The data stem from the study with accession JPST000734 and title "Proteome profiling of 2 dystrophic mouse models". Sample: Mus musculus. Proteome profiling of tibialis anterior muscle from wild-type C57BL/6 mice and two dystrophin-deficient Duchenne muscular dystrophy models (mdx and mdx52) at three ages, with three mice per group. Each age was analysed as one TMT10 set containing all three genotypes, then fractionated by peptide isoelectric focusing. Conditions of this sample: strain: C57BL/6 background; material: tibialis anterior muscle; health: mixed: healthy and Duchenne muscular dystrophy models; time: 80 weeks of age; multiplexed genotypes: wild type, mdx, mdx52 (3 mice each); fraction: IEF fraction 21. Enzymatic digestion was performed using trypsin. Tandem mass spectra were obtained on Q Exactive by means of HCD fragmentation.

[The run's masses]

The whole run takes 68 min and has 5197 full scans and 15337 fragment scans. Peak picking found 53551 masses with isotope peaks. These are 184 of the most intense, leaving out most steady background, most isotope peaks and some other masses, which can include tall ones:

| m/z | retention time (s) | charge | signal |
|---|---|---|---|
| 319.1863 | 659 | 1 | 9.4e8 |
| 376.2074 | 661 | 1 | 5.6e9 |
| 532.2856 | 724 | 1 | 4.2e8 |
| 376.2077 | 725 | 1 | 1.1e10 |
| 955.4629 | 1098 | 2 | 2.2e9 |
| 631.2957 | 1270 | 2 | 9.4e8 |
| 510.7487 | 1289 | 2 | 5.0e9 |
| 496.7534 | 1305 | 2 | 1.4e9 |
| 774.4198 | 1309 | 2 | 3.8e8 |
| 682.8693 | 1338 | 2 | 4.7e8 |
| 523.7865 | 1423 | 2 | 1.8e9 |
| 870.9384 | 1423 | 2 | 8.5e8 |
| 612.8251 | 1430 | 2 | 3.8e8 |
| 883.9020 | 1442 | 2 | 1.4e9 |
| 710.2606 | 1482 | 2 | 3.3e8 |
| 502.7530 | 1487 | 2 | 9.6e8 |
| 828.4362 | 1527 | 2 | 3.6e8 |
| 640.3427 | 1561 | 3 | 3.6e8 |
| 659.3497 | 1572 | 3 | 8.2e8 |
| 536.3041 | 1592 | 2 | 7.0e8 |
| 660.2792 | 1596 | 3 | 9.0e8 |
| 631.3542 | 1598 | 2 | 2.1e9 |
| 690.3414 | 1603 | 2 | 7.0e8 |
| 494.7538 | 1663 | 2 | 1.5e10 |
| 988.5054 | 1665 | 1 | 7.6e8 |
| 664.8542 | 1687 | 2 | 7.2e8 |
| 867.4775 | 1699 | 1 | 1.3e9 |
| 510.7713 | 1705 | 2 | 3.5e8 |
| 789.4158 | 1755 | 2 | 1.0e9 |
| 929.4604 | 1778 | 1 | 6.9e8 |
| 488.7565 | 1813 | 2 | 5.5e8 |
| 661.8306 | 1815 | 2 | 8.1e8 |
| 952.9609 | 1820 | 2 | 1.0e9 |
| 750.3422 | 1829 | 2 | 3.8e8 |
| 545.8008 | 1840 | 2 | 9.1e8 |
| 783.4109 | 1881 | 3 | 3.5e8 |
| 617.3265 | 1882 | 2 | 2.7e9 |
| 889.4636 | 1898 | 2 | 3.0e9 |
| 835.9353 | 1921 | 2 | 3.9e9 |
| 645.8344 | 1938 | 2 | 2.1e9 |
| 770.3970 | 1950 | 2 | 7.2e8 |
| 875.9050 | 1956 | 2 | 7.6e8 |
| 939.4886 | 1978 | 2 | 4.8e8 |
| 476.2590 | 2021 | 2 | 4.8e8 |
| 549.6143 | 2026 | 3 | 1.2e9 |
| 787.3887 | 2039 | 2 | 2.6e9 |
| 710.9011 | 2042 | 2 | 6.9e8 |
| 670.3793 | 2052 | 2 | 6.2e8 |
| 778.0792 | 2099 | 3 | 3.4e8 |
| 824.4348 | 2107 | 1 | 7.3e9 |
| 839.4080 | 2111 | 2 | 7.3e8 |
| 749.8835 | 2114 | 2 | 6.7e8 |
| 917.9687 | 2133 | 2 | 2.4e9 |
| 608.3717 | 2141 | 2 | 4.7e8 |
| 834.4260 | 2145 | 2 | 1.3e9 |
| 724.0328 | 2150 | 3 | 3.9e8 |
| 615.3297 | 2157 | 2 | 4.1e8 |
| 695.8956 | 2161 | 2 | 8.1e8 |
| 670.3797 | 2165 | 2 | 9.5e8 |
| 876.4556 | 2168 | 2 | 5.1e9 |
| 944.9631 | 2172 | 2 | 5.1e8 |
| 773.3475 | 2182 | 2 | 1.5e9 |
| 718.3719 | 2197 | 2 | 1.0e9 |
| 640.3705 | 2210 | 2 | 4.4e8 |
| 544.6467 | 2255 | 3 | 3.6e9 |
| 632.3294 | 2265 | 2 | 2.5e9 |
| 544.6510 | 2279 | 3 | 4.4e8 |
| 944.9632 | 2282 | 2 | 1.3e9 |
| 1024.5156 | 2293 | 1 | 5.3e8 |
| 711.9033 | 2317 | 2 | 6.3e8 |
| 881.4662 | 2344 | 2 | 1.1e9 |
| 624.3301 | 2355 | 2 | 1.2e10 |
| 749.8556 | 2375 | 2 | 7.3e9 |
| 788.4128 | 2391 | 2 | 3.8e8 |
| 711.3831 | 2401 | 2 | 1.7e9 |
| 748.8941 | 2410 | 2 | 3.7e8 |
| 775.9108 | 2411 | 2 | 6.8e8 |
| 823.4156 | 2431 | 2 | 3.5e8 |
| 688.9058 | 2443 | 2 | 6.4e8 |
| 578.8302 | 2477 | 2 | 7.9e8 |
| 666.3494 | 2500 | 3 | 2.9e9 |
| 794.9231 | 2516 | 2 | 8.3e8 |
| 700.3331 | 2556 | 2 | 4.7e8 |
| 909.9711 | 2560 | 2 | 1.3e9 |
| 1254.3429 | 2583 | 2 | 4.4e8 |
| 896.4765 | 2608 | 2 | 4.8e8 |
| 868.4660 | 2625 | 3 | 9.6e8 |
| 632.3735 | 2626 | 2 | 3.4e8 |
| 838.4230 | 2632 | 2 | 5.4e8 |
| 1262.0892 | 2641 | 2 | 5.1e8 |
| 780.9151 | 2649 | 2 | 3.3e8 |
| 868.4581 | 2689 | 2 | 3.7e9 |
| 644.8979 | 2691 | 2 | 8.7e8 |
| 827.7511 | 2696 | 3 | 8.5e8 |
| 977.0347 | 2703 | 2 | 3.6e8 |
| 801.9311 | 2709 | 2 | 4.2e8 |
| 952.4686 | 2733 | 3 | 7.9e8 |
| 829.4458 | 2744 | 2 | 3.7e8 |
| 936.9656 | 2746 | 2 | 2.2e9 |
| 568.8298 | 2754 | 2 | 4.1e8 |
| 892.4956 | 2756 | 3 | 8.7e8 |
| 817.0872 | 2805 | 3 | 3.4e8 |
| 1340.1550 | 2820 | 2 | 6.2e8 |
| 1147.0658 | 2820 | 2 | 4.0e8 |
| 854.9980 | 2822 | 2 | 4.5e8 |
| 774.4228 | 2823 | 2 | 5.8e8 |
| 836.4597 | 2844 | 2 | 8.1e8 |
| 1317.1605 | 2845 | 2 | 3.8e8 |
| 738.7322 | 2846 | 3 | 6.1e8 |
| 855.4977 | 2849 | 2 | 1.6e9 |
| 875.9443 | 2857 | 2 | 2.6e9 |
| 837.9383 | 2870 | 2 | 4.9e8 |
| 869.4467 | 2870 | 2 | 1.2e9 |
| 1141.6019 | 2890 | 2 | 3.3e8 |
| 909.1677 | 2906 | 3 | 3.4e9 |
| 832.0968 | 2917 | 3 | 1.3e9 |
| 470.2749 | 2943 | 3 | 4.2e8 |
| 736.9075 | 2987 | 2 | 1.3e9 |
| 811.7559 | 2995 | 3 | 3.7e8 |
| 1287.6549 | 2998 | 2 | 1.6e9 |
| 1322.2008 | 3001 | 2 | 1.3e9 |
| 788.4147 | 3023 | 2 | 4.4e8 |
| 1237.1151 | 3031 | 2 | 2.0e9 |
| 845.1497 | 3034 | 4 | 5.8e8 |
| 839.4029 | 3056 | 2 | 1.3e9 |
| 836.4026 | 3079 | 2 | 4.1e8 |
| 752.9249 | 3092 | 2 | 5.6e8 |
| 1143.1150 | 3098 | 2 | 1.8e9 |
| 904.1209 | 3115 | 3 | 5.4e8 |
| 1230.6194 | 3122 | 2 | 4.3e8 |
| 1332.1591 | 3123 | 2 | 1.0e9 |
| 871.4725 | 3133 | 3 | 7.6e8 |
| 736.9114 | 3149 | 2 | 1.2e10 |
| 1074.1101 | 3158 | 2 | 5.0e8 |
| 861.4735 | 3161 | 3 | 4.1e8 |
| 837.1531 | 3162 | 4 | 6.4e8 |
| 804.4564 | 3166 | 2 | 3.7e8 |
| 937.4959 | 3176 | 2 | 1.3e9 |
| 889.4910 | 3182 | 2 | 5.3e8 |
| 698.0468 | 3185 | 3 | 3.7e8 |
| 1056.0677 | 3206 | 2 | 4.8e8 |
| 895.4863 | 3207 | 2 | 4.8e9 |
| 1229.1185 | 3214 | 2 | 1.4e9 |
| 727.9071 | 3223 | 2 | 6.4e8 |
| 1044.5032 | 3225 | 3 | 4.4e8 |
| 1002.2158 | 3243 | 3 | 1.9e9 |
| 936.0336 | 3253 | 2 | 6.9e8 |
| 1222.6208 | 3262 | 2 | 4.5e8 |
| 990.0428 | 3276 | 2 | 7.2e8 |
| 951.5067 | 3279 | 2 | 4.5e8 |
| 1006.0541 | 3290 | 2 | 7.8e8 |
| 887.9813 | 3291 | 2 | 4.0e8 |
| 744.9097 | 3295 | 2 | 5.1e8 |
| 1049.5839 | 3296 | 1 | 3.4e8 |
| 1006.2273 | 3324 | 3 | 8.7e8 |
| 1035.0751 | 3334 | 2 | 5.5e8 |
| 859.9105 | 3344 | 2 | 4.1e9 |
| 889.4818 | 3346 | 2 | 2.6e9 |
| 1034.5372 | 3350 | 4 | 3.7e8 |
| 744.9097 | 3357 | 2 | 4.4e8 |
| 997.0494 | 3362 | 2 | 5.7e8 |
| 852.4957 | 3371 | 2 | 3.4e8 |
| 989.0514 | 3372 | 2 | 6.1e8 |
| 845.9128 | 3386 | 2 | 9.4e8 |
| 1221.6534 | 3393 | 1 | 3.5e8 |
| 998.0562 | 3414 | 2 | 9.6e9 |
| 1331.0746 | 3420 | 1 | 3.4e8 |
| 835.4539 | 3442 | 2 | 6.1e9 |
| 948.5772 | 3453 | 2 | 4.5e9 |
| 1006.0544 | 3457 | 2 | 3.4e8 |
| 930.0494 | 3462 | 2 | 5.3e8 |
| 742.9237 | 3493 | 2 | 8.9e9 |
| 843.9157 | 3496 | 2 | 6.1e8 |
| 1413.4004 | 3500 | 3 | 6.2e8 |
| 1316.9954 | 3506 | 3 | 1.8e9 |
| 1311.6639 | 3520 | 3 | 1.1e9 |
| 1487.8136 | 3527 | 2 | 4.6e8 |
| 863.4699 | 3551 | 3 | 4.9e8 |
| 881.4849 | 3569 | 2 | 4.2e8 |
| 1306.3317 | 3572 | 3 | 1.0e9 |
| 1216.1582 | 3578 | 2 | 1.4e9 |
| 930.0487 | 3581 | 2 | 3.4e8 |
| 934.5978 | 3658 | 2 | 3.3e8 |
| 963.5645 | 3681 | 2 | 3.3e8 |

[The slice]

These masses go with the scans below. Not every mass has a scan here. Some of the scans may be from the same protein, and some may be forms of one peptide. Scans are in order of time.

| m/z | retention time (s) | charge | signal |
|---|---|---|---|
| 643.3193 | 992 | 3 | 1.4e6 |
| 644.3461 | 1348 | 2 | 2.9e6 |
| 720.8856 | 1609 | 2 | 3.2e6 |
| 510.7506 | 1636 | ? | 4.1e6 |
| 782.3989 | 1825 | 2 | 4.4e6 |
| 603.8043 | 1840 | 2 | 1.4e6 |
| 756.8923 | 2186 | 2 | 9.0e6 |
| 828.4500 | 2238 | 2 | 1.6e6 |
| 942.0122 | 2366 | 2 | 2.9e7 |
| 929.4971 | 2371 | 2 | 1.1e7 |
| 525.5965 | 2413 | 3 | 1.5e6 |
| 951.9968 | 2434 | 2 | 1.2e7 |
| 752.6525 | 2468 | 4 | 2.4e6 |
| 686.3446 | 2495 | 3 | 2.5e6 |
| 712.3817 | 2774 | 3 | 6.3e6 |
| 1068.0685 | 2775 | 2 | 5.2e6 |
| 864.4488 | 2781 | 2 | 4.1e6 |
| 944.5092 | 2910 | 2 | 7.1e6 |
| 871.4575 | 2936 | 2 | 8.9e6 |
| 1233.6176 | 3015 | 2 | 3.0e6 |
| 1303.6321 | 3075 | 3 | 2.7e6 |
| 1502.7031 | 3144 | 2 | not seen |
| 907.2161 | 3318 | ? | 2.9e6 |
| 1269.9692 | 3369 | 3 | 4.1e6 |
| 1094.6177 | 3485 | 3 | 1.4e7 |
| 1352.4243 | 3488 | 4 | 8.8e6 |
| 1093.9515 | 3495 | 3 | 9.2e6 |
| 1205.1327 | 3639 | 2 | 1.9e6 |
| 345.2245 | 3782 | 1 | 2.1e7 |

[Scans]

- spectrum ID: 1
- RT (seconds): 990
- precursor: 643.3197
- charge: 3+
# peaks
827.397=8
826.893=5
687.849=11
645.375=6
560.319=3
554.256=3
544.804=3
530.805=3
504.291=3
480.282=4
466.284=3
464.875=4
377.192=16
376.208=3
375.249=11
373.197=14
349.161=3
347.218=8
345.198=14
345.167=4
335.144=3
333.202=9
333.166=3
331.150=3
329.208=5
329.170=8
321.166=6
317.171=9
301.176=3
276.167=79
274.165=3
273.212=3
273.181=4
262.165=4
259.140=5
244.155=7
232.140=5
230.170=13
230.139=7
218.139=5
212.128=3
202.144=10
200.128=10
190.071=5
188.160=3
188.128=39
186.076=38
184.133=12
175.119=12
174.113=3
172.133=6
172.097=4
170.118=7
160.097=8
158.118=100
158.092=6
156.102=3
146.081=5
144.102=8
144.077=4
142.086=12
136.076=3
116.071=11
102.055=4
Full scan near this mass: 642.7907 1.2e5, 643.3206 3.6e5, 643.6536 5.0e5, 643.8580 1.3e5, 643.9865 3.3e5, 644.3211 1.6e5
Best candidate: [TMT6plex]-DQK[TMT6plex]EEGNDYDTR (high, 99%)
From: YTH domain-containing protein 1 (Ythdc1, E9Q5K9)
Ions assigned:
ion	m/z
y1	175.119
y2	276.167
y4	554.256
y5^2	335.144
b1	345.198
b4^2	480.282
b5^2	544.804
b8^2	687.849
b10^2	826.893
y1-17	158.092
y2-17	259.140
imm(E)	102.055
imm(Y)	136.076
tag ion	230.170
b10^2 13C	827.397

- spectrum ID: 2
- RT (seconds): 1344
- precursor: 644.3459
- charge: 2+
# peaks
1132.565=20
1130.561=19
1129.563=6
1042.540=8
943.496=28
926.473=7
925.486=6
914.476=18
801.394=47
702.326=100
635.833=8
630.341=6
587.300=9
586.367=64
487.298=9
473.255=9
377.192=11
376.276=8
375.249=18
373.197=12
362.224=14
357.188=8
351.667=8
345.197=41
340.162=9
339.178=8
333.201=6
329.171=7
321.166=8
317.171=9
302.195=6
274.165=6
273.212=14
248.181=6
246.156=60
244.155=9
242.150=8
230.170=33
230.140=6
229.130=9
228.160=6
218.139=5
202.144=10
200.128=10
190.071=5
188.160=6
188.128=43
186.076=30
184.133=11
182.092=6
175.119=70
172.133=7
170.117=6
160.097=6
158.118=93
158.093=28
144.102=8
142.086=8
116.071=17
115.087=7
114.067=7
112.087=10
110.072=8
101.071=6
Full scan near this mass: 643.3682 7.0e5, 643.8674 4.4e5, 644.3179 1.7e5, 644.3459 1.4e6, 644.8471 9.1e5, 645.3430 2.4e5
Best candidate: [TMT6plex]-DQNDVIQAR (high, 99%)
From: Nebulin (Neb, A0A571BF58)
Ions assigned:
ion	m/z
y1	175.119
y2	246.156
y4	487.298
y4^2	244.155
y5	586.367
y8	943.496
b1	345.197
b2	473.255
b3	587.300
b4	702.326
b5	801.394
b6	914.476
b7	1042.540
y1-17	158.093
y2-17	229.130
y3-17	357.188
y8-18	925.486
y8-17	926.473
precursor-17^2	635.833
IQ internal	242.150
imm(Q)	101.071
imm(R-17)	112.087
tag ion	230.170

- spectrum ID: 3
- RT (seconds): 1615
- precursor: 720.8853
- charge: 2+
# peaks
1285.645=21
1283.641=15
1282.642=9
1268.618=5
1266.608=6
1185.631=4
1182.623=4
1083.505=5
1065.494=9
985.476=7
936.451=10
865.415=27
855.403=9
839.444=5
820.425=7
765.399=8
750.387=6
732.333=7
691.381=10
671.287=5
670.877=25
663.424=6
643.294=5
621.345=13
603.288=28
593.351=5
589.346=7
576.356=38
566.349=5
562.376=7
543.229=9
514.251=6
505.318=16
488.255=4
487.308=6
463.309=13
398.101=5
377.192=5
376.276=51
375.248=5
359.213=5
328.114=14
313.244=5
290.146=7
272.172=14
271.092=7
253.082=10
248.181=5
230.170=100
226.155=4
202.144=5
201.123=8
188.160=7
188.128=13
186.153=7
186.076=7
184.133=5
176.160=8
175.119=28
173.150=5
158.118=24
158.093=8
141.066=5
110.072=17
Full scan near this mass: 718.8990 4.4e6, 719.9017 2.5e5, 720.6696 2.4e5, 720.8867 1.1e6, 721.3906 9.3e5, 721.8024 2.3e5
Best candidate: [TMT6plex]-YK[Succinyl]EDAEK[TMT6plex] (fairly high, 90%)
From: Nebulin (Neb, A0A571BF58)
Ions assigned:
ion	m/z
y1	376.276
y2	505.318
y3	576.356
y4	691.381
y5	820.425
b2	621.345
b3	750.387
b4	865.415
b5	936.451
b6	1065.494
y2-18	487.308
a2	593.351
tag ion	230.170

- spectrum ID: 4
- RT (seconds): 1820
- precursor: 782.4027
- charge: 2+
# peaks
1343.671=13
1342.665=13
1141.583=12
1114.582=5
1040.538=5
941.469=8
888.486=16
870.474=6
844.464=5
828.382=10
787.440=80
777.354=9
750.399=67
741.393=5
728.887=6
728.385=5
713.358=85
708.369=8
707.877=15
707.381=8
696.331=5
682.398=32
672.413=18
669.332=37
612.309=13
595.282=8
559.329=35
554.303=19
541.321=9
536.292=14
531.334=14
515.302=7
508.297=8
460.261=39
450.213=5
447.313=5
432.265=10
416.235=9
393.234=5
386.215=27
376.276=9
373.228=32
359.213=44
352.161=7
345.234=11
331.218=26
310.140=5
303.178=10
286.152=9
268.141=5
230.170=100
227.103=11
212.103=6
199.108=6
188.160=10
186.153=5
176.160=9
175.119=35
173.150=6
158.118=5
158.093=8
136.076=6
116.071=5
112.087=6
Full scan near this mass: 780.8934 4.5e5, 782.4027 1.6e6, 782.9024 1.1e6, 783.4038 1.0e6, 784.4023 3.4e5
Best candidate: [TMT6plex]-ETVLDTPEM[Oxidation]QR (fairly high, 90%)
From: Nebulin (Neb, A0A571BF58)
Ions assigned:
ion	m/z
y1	175.119
y2	303.178
y3	450.213
y6	777.354
b1	359.213
b2	460.261
b3	559.329
b4	672.413
b5	787.440
b6	888.486
b8	1114.582
y1-17	158.093
y2-17	286.152
y3-64	386.215
y5-64	612.309
y6-64	713.358
y7-64	828.382
y8-64	941.469
y9-64	1040.538
y10-64	1141.583
b3-18	541.321
b6-18	870.474
a1	331.218
a2	432.265
a3	531.334
precursor-64^2	750.399
imm(R-17)	112.087
tag ion	230.170

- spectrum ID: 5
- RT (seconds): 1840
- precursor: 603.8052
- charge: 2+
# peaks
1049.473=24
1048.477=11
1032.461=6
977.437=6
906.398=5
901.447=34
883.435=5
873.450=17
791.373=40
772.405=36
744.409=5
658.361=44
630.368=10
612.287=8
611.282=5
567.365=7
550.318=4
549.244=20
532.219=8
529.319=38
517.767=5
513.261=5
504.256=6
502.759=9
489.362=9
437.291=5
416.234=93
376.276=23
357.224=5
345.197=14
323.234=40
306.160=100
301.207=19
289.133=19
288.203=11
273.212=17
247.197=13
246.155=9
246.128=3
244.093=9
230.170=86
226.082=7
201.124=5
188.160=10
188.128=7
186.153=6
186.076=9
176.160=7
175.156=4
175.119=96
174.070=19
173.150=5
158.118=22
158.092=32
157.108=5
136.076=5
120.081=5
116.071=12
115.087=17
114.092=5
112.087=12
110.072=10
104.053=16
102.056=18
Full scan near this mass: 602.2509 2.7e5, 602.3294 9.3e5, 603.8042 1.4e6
Best candidate: [TMT6plex]-ADLENEMR (high, 99%)
From: GTP-binding protein 4 (Gtpbp4, Q99ME9)
Ions assigned:
ion	m/z
y1	175.119
y2	306.160
y4	549.244
y6	791.373
y7	906.398
b1	301.207
b2	416.234
b3	529.319
b4	658.361
b5	772.405
b6	901.447
y1-18	157.108
y1-17	158.092
y2-17	289.133
y4-17	532.219
b6-18	883.435
a1	273.212
a4	630.368
a5	744.409
a6	873.450
EN-18 internal	226.082
EN internal	244.093
imm(E)	102.056
imm(M)	104.053
imm(R-17)	112.087
tag ion	230.170

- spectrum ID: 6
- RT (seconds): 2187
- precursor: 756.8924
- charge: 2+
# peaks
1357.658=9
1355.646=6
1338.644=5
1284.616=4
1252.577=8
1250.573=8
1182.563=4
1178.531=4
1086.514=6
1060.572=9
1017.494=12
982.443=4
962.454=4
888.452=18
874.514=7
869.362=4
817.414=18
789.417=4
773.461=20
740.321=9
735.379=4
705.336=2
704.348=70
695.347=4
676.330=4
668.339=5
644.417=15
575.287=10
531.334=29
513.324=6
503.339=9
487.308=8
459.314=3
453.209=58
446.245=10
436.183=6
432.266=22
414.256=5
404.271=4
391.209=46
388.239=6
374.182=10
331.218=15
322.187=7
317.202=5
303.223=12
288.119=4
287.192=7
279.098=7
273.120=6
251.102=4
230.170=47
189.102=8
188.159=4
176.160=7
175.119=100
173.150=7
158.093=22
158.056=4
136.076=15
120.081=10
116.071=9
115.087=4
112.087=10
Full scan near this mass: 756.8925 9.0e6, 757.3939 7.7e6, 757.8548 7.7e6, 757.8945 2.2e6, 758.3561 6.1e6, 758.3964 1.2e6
Best candidate: [TMT6plex]-TTVLETADYDR (high, 99%)
From: Nebulin (Neb, A0A571BF58)
Ions assigned:
ion	m/z
y1	175.119
y3	453.209
y6	740.321
y7	869.362
y8	982.443
y10	1182.563
b1	331.218
b2	432.266
b3	531.334
b4	644.417
b5	773.461
b6	874.514
b8	1060.572
y1-17	158.093
y2-17	273.120
y3-17	436.183
b2-18	414.256
b3-18	513.324
a1	303.223
a2	404.271
a3	503.339
DY-28 internal	251.102
DY internal	279.098
TAD internal	288.119
imm(R-17)	112.087
imm(Y)	136.076
tag ion	230.170

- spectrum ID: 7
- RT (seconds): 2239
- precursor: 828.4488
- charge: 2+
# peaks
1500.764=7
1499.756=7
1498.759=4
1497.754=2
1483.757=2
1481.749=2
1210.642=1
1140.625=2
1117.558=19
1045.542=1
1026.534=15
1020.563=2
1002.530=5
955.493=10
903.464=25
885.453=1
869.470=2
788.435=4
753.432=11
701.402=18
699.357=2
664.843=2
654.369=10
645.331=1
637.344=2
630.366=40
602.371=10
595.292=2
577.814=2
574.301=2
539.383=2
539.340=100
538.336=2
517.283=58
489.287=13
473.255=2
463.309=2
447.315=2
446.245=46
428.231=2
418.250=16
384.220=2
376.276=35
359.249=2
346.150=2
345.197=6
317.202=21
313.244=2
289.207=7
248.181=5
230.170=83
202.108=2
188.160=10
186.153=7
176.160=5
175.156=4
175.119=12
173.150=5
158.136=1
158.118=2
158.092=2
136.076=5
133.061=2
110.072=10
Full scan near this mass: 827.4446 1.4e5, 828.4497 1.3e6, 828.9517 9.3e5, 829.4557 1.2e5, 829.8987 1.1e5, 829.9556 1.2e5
Best candidate: [TMT6plex]-SQ[Deamidated]AIASDVDYK[TMT6plex] (high, 99%)
From: Nebulin (Neb, A0A571BF58)
Ions assigned:
ion	m/z
y1	376.276
y2	539.340
y3	654.369
y4	753.432
y6	955.493
y7	1026.534
y9	1210.642
b1	317.202
b2	446.245
b3	517.283
b4	630.366
b5	701.402
b6	788.435
b7	903.464
b8	1002.530
b9	1117.558
y1-17	359.249
y3-17	637.344
b2-18	428.231
b7-18	885.453
a1	289.207
a2	418.250
a3	489.287
a4	602.371
imm(Y)	136.076
tag ion	230.170

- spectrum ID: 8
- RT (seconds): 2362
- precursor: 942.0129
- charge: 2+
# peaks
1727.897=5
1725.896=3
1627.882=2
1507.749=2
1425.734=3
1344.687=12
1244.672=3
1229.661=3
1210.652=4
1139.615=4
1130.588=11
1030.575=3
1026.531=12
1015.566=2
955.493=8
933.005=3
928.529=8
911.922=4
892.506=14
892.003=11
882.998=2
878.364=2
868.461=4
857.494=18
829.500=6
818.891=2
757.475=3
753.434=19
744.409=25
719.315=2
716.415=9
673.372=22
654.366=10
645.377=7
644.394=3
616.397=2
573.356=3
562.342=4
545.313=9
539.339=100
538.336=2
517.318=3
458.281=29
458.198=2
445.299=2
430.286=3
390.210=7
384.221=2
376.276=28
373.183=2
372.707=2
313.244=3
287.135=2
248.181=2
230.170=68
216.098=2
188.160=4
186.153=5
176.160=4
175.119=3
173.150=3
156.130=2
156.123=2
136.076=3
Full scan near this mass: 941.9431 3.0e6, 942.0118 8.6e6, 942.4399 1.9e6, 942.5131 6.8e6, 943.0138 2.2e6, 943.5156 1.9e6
Against scan 7, this peptide measures about 227.13 Da heavier. The peaks in common include that scan's y1, y2, y3, y4, y6, y7 and y9. Moved by the same mass: scan 7's b2 to 673.372 (b3 here), b3 to 744.409 (b4 here), b4 to 857.494 (b5 here), b5 to 928.529 (b6 here), b6 to 1015.566 (b7 here).
Best candidate: [TMT6plex]-K[Succinyl]SQAIASDVDYK[TMT6plex] (fairly high, 90%)
From: Nebulin (Neb, A0A571BF58)
Ions assigned:
ion	m/z
y1	376.276
y2	539.339
y3	654.366
y4	753.434
y5	868.461
y6	955.493
y7	1026.531
y8	1139.615
y9	1210.652
y11	1425.734
b1	458.281
b2	545.313
b3	673.372
b4	744.409
b5	857.494
b6	928.529
b7	1015.566
b8	1130.588
b9	1229.661
b10	1344.687
b11	1507.749
a1	430.286
a2	517.318
a3	645.377
a4	716.415
a5	829.500
precursor-18^2	933.005
SQ internal	216.098
SQA internal	287.135
QAIA internal	384.221
imm(Y)	136.076
tag ion	230.170

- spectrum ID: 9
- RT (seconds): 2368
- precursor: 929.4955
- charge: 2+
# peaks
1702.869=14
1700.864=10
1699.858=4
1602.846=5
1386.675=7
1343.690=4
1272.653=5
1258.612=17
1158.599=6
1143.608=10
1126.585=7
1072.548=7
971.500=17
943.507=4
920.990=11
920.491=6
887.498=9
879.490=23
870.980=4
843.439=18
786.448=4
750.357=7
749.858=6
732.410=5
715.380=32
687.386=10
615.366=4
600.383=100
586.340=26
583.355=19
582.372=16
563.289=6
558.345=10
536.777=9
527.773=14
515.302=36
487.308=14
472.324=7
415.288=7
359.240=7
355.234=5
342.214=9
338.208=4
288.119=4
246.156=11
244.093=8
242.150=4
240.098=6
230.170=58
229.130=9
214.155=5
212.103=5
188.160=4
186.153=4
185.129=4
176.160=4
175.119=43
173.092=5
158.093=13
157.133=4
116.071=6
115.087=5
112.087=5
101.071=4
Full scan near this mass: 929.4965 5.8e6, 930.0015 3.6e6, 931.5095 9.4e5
Best candidate: [TMT6plex]-GK[Succinyl]AEQQTADQLLAR (fairly high, 90%)
From: Laminin subunit gamma-1 (Lamc1, P02468)
Ions assigned:
ion	m/z
y1	175.119
y2	246.156
y3	359.240
y4	472.324
y5	600.383
y7	786.448
y8	887.498
y10	1143.608
y11	1272.653
y12	1343.690
b2	515.302
b3	586.340
b4	715.380
b5	843.439
b6	971.500
b7	1072.548
b7^2	536.777
b9	1258.612
b10	1386.675
y1-17	158.093
y2-17	229.130
y3-17	342.214
y5-17	583.355
y10-17	1126.585
b7-18^2	527.773
b8-18^2	563.289
a2	487.308
a3	558.345
a4	687.386
a6	943.507
precursor-18^2	920.491
precursor-17^2	920.990
LA-28 internal	157.133
TA internal	173.092
LA internal	185.129
QL-28 internal	214.155
QL internal	242.150
DQ internal	244.093
TAD internal	288.119
QLL internal	355.234
imm(Q)	101.071
imm(R-17)	112.087
tag ion	230.170

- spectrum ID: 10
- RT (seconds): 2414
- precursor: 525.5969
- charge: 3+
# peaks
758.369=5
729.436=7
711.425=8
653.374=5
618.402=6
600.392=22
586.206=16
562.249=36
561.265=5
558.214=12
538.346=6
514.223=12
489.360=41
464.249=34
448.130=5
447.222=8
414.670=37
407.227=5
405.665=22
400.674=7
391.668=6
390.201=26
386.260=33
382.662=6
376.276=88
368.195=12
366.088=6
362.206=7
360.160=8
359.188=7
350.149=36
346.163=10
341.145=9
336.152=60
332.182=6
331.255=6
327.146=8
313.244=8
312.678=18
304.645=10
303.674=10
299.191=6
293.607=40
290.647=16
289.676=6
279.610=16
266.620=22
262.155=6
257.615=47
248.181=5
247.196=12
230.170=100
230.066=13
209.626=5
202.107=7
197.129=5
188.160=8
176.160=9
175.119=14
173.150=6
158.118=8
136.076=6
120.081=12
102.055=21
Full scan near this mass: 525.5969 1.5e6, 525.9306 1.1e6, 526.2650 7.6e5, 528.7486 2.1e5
Best candidate: [TMT6plex]-C[Carbamidomethyl]GDLEEELK[TMT6plex] with an aluminium ion in place of three protons (+23.958 Da); the site is not settled (fairly high, 90%)
From: Tropomyosin beta chain (Tpm2, P58774) (or a close relative)
Ions assigned:
ion	m/z
y1	376.276
y2	489.360
y3	618.402
b1	390.201
b2	447.222
b3	586.206
y3-18	600.392
y4-18	729.436
a1	362.206
a3	558.214
imm(E)	102.055
tag ion	230.170

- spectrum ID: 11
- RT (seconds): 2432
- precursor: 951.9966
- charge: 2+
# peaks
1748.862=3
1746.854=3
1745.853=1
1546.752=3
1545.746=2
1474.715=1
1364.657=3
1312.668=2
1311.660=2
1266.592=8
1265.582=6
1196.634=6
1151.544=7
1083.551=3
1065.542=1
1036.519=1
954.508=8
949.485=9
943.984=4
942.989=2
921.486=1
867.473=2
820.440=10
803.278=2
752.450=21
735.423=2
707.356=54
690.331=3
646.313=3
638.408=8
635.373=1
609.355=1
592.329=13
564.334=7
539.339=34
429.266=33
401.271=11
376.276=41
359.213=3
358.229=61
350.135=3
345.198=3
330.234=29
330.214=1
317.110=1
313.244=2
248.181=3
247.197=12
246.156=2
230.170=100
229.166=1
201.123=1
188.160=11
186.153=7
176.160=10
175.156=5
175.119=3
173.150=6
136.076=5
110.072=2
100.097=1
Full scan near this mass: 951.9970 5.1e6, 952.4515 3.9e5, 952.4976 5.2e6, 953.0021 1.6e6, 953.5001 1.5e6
Best candidate: [TMT6plex]-QAYDLQ[Deamidated]SDNVYK[TMT6plex] (high, 99%)
From: Nebulin (Neb, A0A571BF58)
Ions assigned:
ion	m/z
y1	376.276
y2	539.339
y3	638.408
y4	752.450
y5	867.473
y6	954.508
y7	1083.551
y8	1196.634
y9	1311.660
y10	1474.715
b1	358.229
b2	429.266
b3	592.329
b4	707.356
b5	820.440
b6	949.485
b7	1036.519
b8	1151.544
b9	1265.582
b10	1364.657
y4-17	735.423
y7-18	1065.542
b4-17	690.331
a1	330.234
a2	401.271
a3	564.334
a6	921.486
precursor-18^2	942.989
SDN internal	317.110
AYD internal	350.135
imm(Y)	136.076
tag ion	230.170
b9 13C	1266.592
y9 13C	1312.668

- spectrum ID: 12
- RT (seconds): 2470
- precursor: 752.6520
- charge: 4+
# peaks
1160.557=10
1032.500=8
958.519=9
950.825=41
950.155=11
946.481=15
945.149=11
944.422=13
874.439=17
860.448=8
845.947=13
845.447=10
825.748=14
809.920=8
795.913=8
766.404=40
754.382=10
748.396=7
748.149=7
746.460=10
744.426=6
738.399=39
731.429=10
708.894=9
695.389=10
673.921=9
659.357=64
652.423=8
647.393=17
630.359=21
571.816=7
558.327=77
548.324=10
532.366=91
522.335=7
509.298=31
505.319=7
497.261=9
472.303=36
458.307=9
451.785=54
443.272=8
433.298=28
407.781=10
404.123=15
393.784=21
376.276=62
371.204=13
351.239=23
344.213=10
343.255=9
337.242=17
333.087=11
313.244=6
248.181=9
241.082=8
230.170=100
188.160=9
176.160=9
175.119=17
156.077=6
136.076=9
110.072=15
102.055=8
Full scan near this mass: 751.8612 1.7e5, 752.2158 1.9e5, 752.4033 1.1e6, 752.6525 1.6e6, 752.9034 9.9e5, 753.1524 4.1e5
Best candidate: [TMT6plex]-NK[TMT6plex]LEGDSDVDSELEDRVDGVK[TMT6plex] with an M+1 precursor (high, 99%)
From: Unconventional myosin-XVIIIa (Myo18a, Q9JMH9)
Ions assigned:
ion	m/z
y1	376.276
y3	532.366
y4	647.393
y5	746.460
y6^2	451.785
y7^2	509.298
y9^2	630.359
y11^2	738.399
y12^2	795.913
y13^2	845.447
y15^2	946.481
y17^2	1032.500
b1	344.213
b2^2	351.239
b3^2	407.781
b4^2	472.303
b6^2	558.327
b8^2	659.357
b9^2	708.894
b10^2	766.404
b11^2	809.920
b12^2	874.439
b16^3	754.382
b18^3	825.748
y6-17^2	443.272
precursor-17^4	748.149
DRV internal	371.204
imm(E)	102.055
tag ion	230.170
precursor-17^4 13C	748.396
y13^2 13C	845.947

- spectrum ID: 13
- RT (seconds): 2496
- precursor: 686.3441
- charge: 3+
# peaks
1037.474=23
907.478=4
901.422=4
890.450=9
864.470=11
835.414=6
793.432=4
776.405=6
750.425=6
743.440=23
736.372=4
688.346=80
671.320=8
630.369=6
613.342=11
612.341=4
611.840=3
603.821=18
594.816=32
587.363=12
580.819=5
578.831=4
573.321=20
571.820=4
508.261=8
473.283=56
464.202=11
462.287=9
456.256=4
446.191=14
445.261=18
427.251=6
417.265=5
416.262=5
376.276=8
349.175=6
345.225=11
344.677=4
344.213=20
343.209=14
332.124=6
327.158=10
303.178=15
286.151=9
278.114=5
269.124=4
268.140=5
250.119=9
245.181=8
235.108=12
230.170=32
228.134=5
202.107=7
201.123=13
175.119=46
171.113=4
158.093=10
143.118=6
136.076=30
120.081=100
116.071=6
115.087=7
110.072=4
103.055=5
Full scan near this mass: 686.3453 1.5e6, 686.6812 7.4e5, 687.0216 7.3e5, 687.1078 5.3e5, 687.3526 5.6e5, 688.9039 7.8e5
Best candidate: [TMT6plex]-NTQDFSDINYR[Deamidated]GIQR (fairly high, 90%)
From: Nebulin (Neb, A0A571BF58)
Ions assigned:
ion	m/z
y1	175.119
y2	303.178
y3	416.262
y4	473.283
y5	630.369
y6	793.432
y7	907.478
b1	344.213
b2	445.261
b3	573.321
b4	688.346
b5	835.414
b7	1037.474
y1-17	158.093
y2-17	286.151
y4-17	456.256
y5-17	613.342
y6-17	776.405
y7-17	890.450
b2-18	427.251
b4-17	671.320
a2	417.265
GI-28 internal	143.118
GI internal	171.113
IN internal	228.134
FS internal	235.108
NY-28 internal	250.119
NY internal	278.114
imm(F)	120.081
imm(Y)	136.076
tag ion	230.170

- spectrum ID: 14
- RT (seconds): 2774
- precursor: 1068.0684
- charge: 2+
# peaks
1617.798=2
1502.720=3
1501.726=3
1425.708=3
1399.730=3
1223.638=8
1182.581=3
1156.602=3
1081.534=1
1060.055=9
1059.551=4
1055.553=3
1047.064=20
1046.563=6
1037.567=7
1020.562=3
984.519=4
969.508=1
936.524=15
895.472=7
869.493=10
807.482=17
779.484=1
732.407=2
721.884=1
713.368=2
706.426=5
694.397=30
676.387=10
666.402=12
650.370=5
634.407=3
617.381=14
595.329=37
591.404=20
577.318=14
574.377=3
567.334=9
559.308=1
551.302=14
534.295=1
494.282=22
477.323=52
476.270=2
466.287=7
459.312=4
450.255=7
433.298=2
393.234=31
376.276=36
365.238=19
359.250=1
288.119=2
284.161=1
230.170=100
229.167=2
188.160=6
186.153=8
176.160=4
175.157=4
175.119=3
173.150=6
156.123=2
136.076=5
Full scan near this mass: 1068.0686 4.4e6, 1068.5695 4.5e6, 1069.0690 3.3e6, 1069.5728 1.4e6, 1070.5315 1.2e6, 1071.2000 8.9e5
Best candidate: [TMT6plex]-YTTVLETADYDRTK[TMT6plex] with an M+1 precursor (fairly high, 90%)
From: Nebulin (Neb, A0A571BF58)
Ions assigned:
ion	m/z
y1	376.276
y2	477.323
b1	393.234
b2	494.282
b3	595.329
b4	694.397
b5	807.482
b6	936.524
b7	1037.567
b9	1223.638
b11	1501.726
y1-17	359.250
y2-18	459.312
b2-18	476.270
b3-18	577.318
b4-18	676.387
a1	365.238
a2	466.287
a3	567.334
a4	666.402
a5	779.484
TAD internal	288.119
imm(Y)	136.076
tag ion	230.170
b11 13C	1502.720

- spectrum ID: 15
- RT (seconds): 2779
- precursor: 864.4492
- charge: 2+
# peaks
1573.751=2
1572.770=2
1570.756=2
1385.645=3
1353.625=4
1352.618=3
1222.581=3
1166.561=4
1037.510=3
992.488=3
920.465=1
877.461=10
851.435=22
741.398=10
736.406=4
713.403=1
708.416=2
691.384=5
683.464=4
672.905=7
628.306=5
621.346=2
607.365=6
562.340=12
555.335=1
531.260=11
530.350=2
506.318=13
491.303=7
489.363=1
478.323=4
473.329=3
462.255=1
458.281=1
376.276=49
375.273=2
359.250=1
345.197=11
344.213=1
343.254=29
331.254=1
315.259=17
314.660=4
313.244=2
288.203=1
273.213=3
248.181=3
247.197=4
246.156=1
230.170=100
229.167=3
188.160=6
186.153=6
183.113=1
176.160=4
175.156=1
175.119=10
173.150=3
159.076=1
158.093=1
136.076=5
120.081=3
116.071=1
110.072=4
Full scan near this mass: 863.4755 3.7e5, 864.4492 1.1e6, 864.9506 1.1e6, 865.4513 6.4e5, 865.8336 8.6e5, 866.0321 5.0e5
Best candidate: [TMT6plex]-LYTEDWEADK[TMT6plex] (high, 99%)
From: Nebulin (Neb, A0A571BF58)
Ions assigned:
ion	m/z
y1	376.276
y2	491.303
y3	562.340
y4	691.384
y5	877.461
y6	992.488
y8	1222.581
y9	1385.645
b1	343.254
b2	506.318
b3	607.365
b4	736.406
b5	851.435
b6	1037.510
b7	1166.561
b9	1352.618
y1-17	359.250
a1	315.259
a2	478.323
a4	708.416
imm(Y)	136.076
tag ion	230.170
b9 13C	1353.625

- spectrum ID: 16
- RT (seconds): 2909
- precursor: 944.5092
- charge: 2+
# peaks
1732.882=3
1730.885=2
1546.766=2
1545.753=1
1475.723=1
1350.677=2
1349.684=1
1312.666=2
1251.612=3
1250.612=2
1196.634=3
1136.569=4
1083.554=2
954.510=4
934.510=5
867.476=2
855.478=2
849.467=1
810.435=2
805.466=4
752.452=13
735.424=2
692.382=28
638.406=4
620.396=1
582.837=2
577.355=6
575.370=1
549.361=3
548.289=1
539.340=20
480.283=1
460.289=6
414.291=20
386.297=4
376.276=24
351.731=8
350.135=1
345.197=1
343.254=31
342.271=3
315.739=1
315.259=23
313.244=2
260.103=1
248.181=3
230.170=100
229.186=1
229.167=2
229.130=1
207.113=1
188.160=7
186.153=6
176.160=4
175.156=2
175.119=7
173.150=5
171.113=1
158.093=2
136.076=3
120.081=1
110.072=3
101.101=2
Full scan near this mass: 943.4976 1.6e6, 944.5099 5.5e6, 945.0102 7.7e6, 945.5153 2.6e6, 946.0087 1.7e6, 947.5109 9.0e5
Best candidate: [TMT6plex]-IAYDLQ[Deamidated]SDNVYK[TMT6plex] (high, 99%)
From: Nebulin (Neb, A0A571BF58)
Ions assigned:
ion	m/z
y1	376.276
y2	539.340
y3	638.406
y4	752.452
y5	867.476
y6	954.510
y7	1083.554
y8	1196.634
y11	1545.753
b1	343.254
b2	414.291
b3	577.355
b4	692.382
b5	805.466
b6	934.510
b8	1136.569
b9	1250.612
b10	1349.684
y3-18	620.396
y4-17	735.424
y5-18	849.467
a1	315.259
a2	386.297
a3	549.361
AYD internal	350.135
imm(Y)	136.076
tag ion	230.170
b9 13C	1251.612
b10 13C	1350.677
y11 13C	1546.766

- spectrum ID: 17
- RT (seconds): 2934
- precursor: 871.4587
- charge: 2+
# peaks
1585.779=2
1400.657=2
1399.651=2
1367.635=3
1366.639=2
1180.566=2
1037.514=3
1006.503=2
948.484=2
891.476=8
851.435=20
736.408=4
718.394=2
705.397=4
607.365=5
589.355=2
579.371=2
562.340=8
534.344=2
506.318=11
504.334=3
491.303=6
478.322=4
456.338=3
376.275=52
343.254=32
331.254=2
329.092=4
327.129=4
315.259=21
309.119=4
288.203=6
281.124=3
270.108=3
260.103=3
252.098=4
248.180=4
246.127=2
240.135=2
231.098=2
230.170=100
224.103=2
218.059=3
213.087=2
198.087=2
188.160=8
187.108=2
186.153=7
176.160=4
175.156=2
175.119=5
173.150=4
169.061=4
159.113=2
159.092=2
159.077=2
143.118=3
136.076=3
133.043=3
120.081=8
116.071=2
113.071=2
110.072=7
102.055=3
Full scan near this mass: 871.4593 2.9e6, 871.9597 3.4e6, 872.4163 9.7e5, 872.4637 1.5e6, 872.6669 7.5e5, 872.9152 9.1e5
Relative to scan 15, this peptide measures about 14.02 Da heavier. The peaks in common include scan 15's b2, b3, b4, b5, b6, y1, y2 and y3. Moved by the same mass: scan 15's b7 to 1180.566, b9 to 1366.639, y4 to 705.397, y5 to 891.476, y6 to 1006.503.
Best candidate: [TMT6plex]-LYTEDWE[Methyl]ADK[TMT6plex] (fairly high, 90%)
From: Nebulin (Neb, A0A571BF58)
Ions assigned:
ion	m/z
y1	376.275
y2	491.303
y3	562.340
y4	705.397
y5	891.476
y6	1006.503
y9	1399.651
b1	343.254
b2	506.318
b3	607.365
b4	736.408
b5	851.435
b6	1037.514
b7	1180.566
b9	1366.639
b3-18	589.355
b4-18	718.394
a1	315.259
a2	478.322
a3	579.371
TE-18 internal	213.087
TE internal	231.098
imm(E)	102.055
imm(Y)	136.076
imm(W)	159.092
tag ion	230.170
b9 13C	1367.635
y9 13C	1400.657

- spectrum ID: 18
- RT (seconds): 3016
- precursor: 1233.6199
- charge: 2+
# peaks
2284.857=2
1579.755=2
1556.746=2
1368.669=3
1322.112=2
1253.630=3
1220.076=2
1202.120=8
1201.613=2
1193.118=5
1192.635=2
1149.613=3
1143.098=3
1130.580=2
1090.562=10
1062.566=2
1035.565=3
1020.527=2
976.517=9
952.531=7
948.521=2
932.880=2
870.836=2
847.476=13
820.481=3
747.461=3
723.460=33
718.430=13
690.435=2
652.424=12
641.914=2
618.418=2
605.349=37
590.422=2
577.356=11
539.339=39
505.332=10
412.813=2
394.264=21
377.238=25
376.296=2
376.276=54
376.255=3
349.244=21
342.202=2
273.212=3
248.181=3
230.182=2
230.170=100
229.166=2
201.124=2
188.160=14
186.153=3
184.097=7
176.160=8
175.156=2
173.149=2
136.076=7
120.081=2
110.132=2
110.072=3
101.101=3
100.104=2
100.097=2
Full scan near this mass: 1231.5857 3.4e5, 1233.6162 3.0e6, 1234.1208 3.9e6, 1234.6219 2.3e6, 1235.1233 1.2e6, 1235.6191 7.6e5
Best candidate: [TMT6plex]-FK[Succinyl]LEENYNM[Oxidation]NDALYK[TMT6plex] (fairly high, 90%)
From: Serpin B6 (Serpinb6, Q60854)
Ions assigned:
ion	m/z
y1	376.276
y2	539.339
y3	652.424
y4	723.460
y6	952.531
b1	377.238
b2	605.349
b3	718.430
b4	847.476
b5	976.517
b6	1090.562
b7	1253.630
y5-18	820.481
y7-64	1035.565
y8-64	1149.613
a1	349.244
a2	577.356
a3	690.435
a5	948.521
a6	1062.566
precursor-64^2	1201.613
K[Succinyl]L internal	342.202
imm(F)	120.081
imm(Y)	136.076
tag ion	230.170

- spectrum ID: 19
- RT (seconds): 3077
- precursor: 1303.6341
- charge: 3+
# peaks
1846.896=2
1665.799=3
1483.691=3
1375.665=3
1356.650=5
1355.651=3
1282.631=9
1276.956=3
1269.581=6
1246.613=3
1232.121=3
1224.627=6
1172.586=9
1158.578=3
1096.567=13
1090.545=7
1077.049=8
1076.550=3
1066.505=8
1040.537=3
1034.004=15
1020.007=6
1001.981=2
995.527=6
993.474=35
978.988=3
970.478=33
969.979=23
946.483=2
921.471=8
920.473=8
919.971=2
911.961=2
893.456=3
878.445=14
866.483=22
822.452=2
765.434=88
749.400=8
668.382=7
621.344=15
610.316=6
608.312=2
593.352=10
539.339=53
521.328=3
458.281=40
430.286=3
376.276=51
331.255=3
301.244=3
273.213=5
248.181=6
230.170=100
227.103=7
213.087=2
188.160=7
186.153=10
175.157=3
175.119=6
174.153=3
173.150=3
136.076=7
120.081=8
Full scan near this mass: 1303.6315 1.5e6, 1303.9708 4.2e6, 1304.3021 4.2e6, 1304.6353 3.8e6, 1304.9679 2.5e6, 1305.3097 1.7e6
Best candidate: [TMT6plex]-K[Succinyl]YQEDFENM[Oxidation]K[TMT6plex]DQIYFMQTETPEYK[TMT6plex] (fairly high, 90%)
From: Nebulin (Neb, A0A571BF58)
Ions assigned:
ion	m/z
y1	376.276
y2	539.339
y3	668.382
y4	765.434
y5	866.483
y6	995.527
y7	1096.567
y8	1224.627
y11	1665.799
b1	458.281
b2	621.344
b3	749.400
b4	878.445
b5	993.474
b7	1269.581
b11^2	1001.981
y2-18	521.328
a1	430.286
a2	593.352
PE internal	227.103
imm(F)	120.081
imm(Y)	136.076
tag ion	230.170

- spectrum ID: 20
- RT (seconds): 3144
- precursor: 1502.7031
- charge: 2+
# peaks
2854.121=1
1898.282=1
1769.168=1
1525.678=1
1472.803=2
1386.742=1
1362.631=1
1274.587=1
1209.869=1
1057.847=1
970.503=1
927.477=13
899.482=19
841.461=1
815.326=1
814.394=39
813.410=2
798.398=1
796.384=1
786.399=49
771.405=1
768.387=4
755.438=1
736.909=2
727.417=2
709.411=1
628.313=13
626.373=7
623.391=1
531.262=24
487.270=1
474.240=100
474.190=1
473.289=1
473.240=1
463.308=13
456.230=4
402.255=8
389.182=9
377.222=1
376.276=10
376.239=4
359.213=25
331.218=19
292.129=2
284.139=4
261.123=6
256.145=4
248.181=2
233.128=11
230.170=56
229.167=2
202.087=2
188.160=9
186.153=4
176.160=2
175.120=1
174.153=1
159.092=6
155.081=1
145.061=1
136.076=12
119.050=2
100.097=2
Best candidate: [TMT6plex]-EDGPWIPYQYYSGSC[Carbamidomethyl]ENTYSK[TMT6plex] with an M+2 precursor (high, 99%)
From: Laminin subunit gamma-1 (Lamc1, P02468)
Ions assigned:
ion	m/z
y1	376.276
y2	463.308
y3	626.373
y4	727.417
y5	841.461
y6	970.503
y9	1274.587
b1	359.213
b2	474.240
b3	531.262
b4	628.313
b5	814.394
b6	927.477
y4-18	709.411
b2-18	456.230
b5-18	796.384
a1	331.218
a5	786.399
a6	899.482
SG internal	145.061
GP internal	155.081
PY-28 internal	233.128
PW-28 internal	256.145
PY internal	261.123
PW internal	284.139
YQ internal	292.129
PYQ internal	389.182
imm(Y)	136.076
imm(W)	159.092
tag ion	230.170

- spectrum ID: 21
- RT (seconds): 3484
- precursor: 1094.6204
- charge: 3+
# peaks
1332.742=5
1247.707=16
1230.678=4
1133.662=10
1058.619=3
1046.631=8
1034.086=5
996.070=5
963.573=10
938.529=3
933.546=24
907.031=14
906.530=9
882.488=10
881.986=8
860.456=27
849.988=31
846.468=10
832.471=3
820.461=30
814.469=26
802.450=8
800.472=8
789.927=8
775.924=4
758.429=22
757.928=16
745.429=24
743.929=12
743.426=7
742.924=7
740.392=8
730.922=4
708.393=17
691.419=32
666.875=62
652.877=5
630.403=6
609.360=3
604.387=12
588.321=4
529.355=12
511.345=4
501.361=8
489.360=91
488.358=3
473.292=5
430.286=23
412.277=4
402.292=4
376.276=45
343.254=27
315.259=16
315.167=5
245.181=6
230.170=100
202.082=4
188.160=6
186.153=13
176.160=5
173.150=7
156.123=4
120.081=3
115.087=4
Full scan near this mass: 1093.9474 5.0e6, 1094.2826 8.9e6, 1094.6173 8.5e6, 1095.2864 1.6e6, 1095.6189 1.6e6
Best candidate: [TMT6plex]-LSVTDDK[TMT6plex]DM[Oxidation]VLALRNSLIESDLK[TMT6plex] with an M+3 precursor (low, 50%); else [TMT6plex]-LSVTDDK[TMT6plex]DM[Oxidation]VLALRN[Deamidated]SLIESDLK[TMT6plex] with an M+2 precursor (low, 50%)
The extra dalton could be deamidation or an isotope peak.
From: Nebulin (Neb, A0A571BF58)
Ions assigned (top candidate):
ion	m/z
y1	376.276
y2	489.360
y2^2	245.181
y3	604.387
y4	691.419
y5	820.461
y6	933.546
y7	1046.631
y8	1133.662
y9	1247.707
b1	343.254
b2	430.286
b3	529.355
b4	630.403
b5	745.429
b6	860.456
b7^2	609.360
b8	1332.742
b8^2	666.875
b9^2	740.392
b10^2	789.927
b11^2	846.468
b12^2	881.986
b13^2	938.529
y5-18	802.450
y9-17	1230.678
b2-18	412.277
b3-18	511.345
a1	315.259
a2	402.292
a3	501.361
NS internal	202.082
NSL internal	315.167
DK[TMT6plex] internal	473.292
DDK[TMT6plex] internal	588.321
tag ion	230.170
b12^2 13C	882.488

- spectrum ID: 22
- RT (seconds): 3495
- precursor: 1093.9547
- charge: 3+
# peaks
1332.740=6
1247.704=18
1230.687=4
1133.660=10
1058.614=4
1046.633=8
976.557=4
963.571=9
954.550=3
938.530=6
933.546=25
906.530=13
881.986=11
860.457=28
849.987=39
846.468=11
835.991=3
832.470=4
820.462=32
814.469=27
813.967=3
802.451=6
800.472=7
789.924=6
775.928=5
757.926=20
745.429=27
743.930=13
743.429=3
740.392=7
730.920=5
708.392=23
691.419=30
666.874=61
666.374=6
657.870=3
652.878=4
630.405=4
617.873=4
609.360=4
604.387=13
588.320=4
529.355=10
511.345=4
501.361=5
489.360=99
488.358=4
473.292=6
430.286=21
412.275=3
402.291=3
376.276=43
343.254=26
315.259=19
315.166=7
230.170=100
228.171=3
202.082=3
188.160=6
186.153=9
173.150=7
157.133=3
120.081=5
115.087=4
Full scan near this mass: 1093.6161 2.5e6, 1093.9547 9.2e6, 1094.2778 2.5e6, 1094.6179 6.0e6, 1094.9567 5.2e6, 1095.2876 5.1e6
Best candidate: [TMT6plex]-LSVTDDK[TMT6plex]DM[Oxidation]VLALRNSLIESDLK[TMT6plex] with an M+1 precursor (fairly high, 95%); else [TMT6plex]-LSVTDDK[TMT6plex]DM[Oxidation]VLALRN[Deamidated]SLIESDLK[TMT6plex] (very low, 5%)
The extra dalton could be deamidation or an isotope peak.
From: Nebulin (Neb, A0A571BF58)
Ions assigned (top candidate):
ion	m/z
y1	376.276
y2	489.360
y3	604.387
y4	691.419
y5	820.462
y6	933.546
y7	1046.633
y8	1133.660
y9	1247.704
b1	343.254
b2	430.286
b3	529.355
b4	630.405
b5	745.429
b6	860.457
b7^2	609.360
b8	1332.740
b8^2	666.874
b9^2	740.392
b10^2	789.924
b11^2	846.468
b12^2	881.986
b13^2	938.530
y5-18	802.451
y9-17	1230.687
b2-18	412.275
b3-18	511.345
b8-18^2	657.870
a1	315.259
a2	402.291
a3	501.361
NS internal	202.082
NSL internal	315.166
DK[TMT6plex] internal	473.292
DDK[TMT6plex] internal	588.320
tag ion	230.170

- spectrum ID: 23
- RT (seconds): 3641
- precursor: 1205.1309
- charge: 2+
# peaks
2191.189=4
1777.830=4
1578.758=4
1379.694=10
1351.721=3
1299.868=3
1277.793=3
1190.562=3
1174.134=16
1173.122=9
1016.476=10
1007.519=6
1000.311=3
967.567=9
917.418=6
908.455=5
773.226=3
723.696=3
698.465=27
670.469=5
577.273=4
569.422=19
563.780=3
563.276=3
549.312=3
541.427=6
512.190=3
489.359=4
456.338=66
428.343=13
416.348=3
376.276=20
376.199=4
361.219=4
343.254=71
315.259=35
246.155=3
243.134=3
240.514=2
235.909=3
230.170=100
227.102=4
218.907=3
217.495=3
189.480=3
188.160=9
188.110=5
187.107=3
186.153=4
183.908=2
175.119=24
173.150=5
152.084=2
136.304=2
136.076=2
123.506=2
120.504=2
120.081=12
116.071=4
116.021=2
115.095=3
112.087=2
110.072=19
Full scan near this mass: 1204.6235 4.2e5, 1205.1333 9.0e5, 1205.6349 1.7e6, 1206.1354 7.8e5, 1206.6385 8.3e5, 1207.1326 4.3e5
Best candidate: [TMT6plex]-LLLEAM[Oxidation]DELEVAFNNTSVR (fairly high, 90%)
From: Acetyl-CoA carboxylase 2 (Acacb, E9Q4Z2)
Ions assigned:
ion	m/z
y1	175.119
y3	361.219
y8	908.455
y9	1007.519
b1	343.254
b2	456.338
b3	569.422
b4	698.465
b7-64	967.567
a1	315.259
a2	428.343
a3	541.427
a4	670.469
SV internal	187.107
LE internal	243.134
imm(R-17)	112.087
imm(F)	120.081
tag ion	230.170

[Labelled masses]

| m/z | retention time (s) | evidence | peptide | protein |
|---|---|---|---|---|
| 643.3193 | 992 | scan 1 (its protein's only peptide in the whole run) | [TMT6plex]-DQK[TMT6plex]EEGNDYDTR | Ythdc1 (rests on one peptide) |
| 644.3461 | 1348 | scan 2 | [TMT6plex]-DQNDVIQAR | Neb |
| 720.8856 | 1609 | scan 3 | [TMT6plex]-YK[Succinyl]EDAEK[TMT6plex] | Neb |
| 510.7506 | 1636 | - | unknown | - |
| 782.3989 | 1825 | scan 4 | [TMT6plex]-ETVLDTPEM[Oxidation]QR | Neb |
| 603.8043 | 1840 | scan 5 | [TMT6plex]-ADLENEMR | Gtpbp4 |
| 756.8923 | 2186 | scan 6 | [TMT6plex]-TTVLETADYDR | Neb |
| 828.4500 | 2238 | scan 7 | [TMT6plex]-SQ[Deamidated]AIASDVDYK[TMT6plex] | Neb |
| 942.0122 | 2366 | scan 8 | [TMT6plex]-K[Succinyl]SQAIASDVDYK[TMT6plex] | Neb |
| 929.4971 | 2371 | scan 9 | [TMT6plex]-GK[Succinyl]AEQQTADQLLAR | Lamc1 |
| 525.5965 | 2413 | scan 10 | [TMT6plex]-C[Carbamidomethyl]GDLEEELK[TMT6plex] + an aluminium ion in place of three protons (+23.958 Da) (site open) | Tpm2 (or a close relative) |
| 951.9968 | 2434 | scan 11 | [TMT6plex]-QAYDLQ[Deamidated]SDNVYK[TMT6plex] | Neb |
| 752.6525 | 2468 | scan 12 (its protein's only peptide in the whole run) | [TMT6plex]-NK[TMT6plex]LEGDSDVDSELEDRVDGVK[TMT6plex] with an M+1 precursor | Myo18a (rests on one peptide) |
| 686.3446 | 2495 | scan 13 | [TMT6plex]-NTQDFSDINYR[Deamidated]GIQR | Neb |
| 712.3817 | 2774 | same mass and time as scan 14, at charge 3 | [TMT6plex]-YTTVLETADYDRTK[TMT6plex] with an M+1 precursor | Neb |
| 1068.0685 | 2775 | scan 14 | [TMT6plex]-YTTVLETADYDRTK[TMT6plex] with an M+1 precursor | Neb |
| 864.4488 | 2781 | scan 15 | [TMT6plex]-LYTEDWEADK[TMT6plex] | Neb |
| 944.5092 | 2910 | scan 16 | [TMT6plex]-IAYDLQ[Deamidated]SDNVYK[TMT6plex] | Neb |
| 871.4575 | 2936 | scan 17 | [TMT6plex]-LYTEDWE[Methyl]ADK[TMT6plex] | Neb |
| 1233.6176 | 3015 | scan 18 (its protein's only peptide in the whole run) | [TMT6plex]-FK[Succinyl]LEENYNM[Oxidation]NDALYK[TMT6plex] | Serpinb6 (rests on one peptide) |
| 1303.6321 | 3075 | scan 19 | [TMT6plex]-K[Succinyl]YQEDFENM[Oxidation]K[TMT6plex]DQIYFMQTETPEYK[TMT6plex] | Neb |
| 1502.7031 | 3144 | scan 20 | [TMT6plex]-EDGPWIPYQYYSGSC[Carbamidomethyl]ENTYSK[TMT6plex] with an M+2 precursor | Lamc1 |
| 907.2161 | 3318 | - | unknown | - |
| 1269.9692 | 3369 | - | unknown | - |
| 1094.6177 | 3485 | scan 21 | [TMT6plex]-LSVTDDK[TMT6plex]DM[Oxidation]VLALRNSLIESDLK[TMT6plex] with an M+3 precursor (uncertain) | Neb |
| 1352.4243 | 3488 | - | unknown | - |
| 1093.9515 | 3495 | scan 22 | [TMT6plex]-LSVTDDK[TMT6plex]DM[Oxidation]VLALRNSLIESDLK[TMT6plex] with an M+1 precursor | Neb |
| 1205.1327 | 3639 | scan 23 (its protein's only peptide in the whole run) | [TMT6plex]-LLLEAM[Oxidation]DELEVAFNNTSVR | Acacb (rests on one peptide) |
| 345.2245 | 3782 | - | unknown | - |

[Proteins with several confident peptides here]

- Scans 2, 3, 4, 6, 7, 8, 11, 13, 14, 15, 16, 17, 19, 21 and 22: 13 peptides of Nebulin (Neb, A0A571BF58). These scans cover residues 201-210, 306-329, 902-913, 2640-2651, 3603-3611, 5068-5079, 5404-5417, 6353-6375, 6843-6849, 6855-6865 and 7316-7330 of its 7523 residues.
- Scans 9 and 20: 2 peptides of Laminin subunit gamma-1 (Lamc1, P02468). These scans cover residues 166-186 and 1326-1339 of its 1607 residues.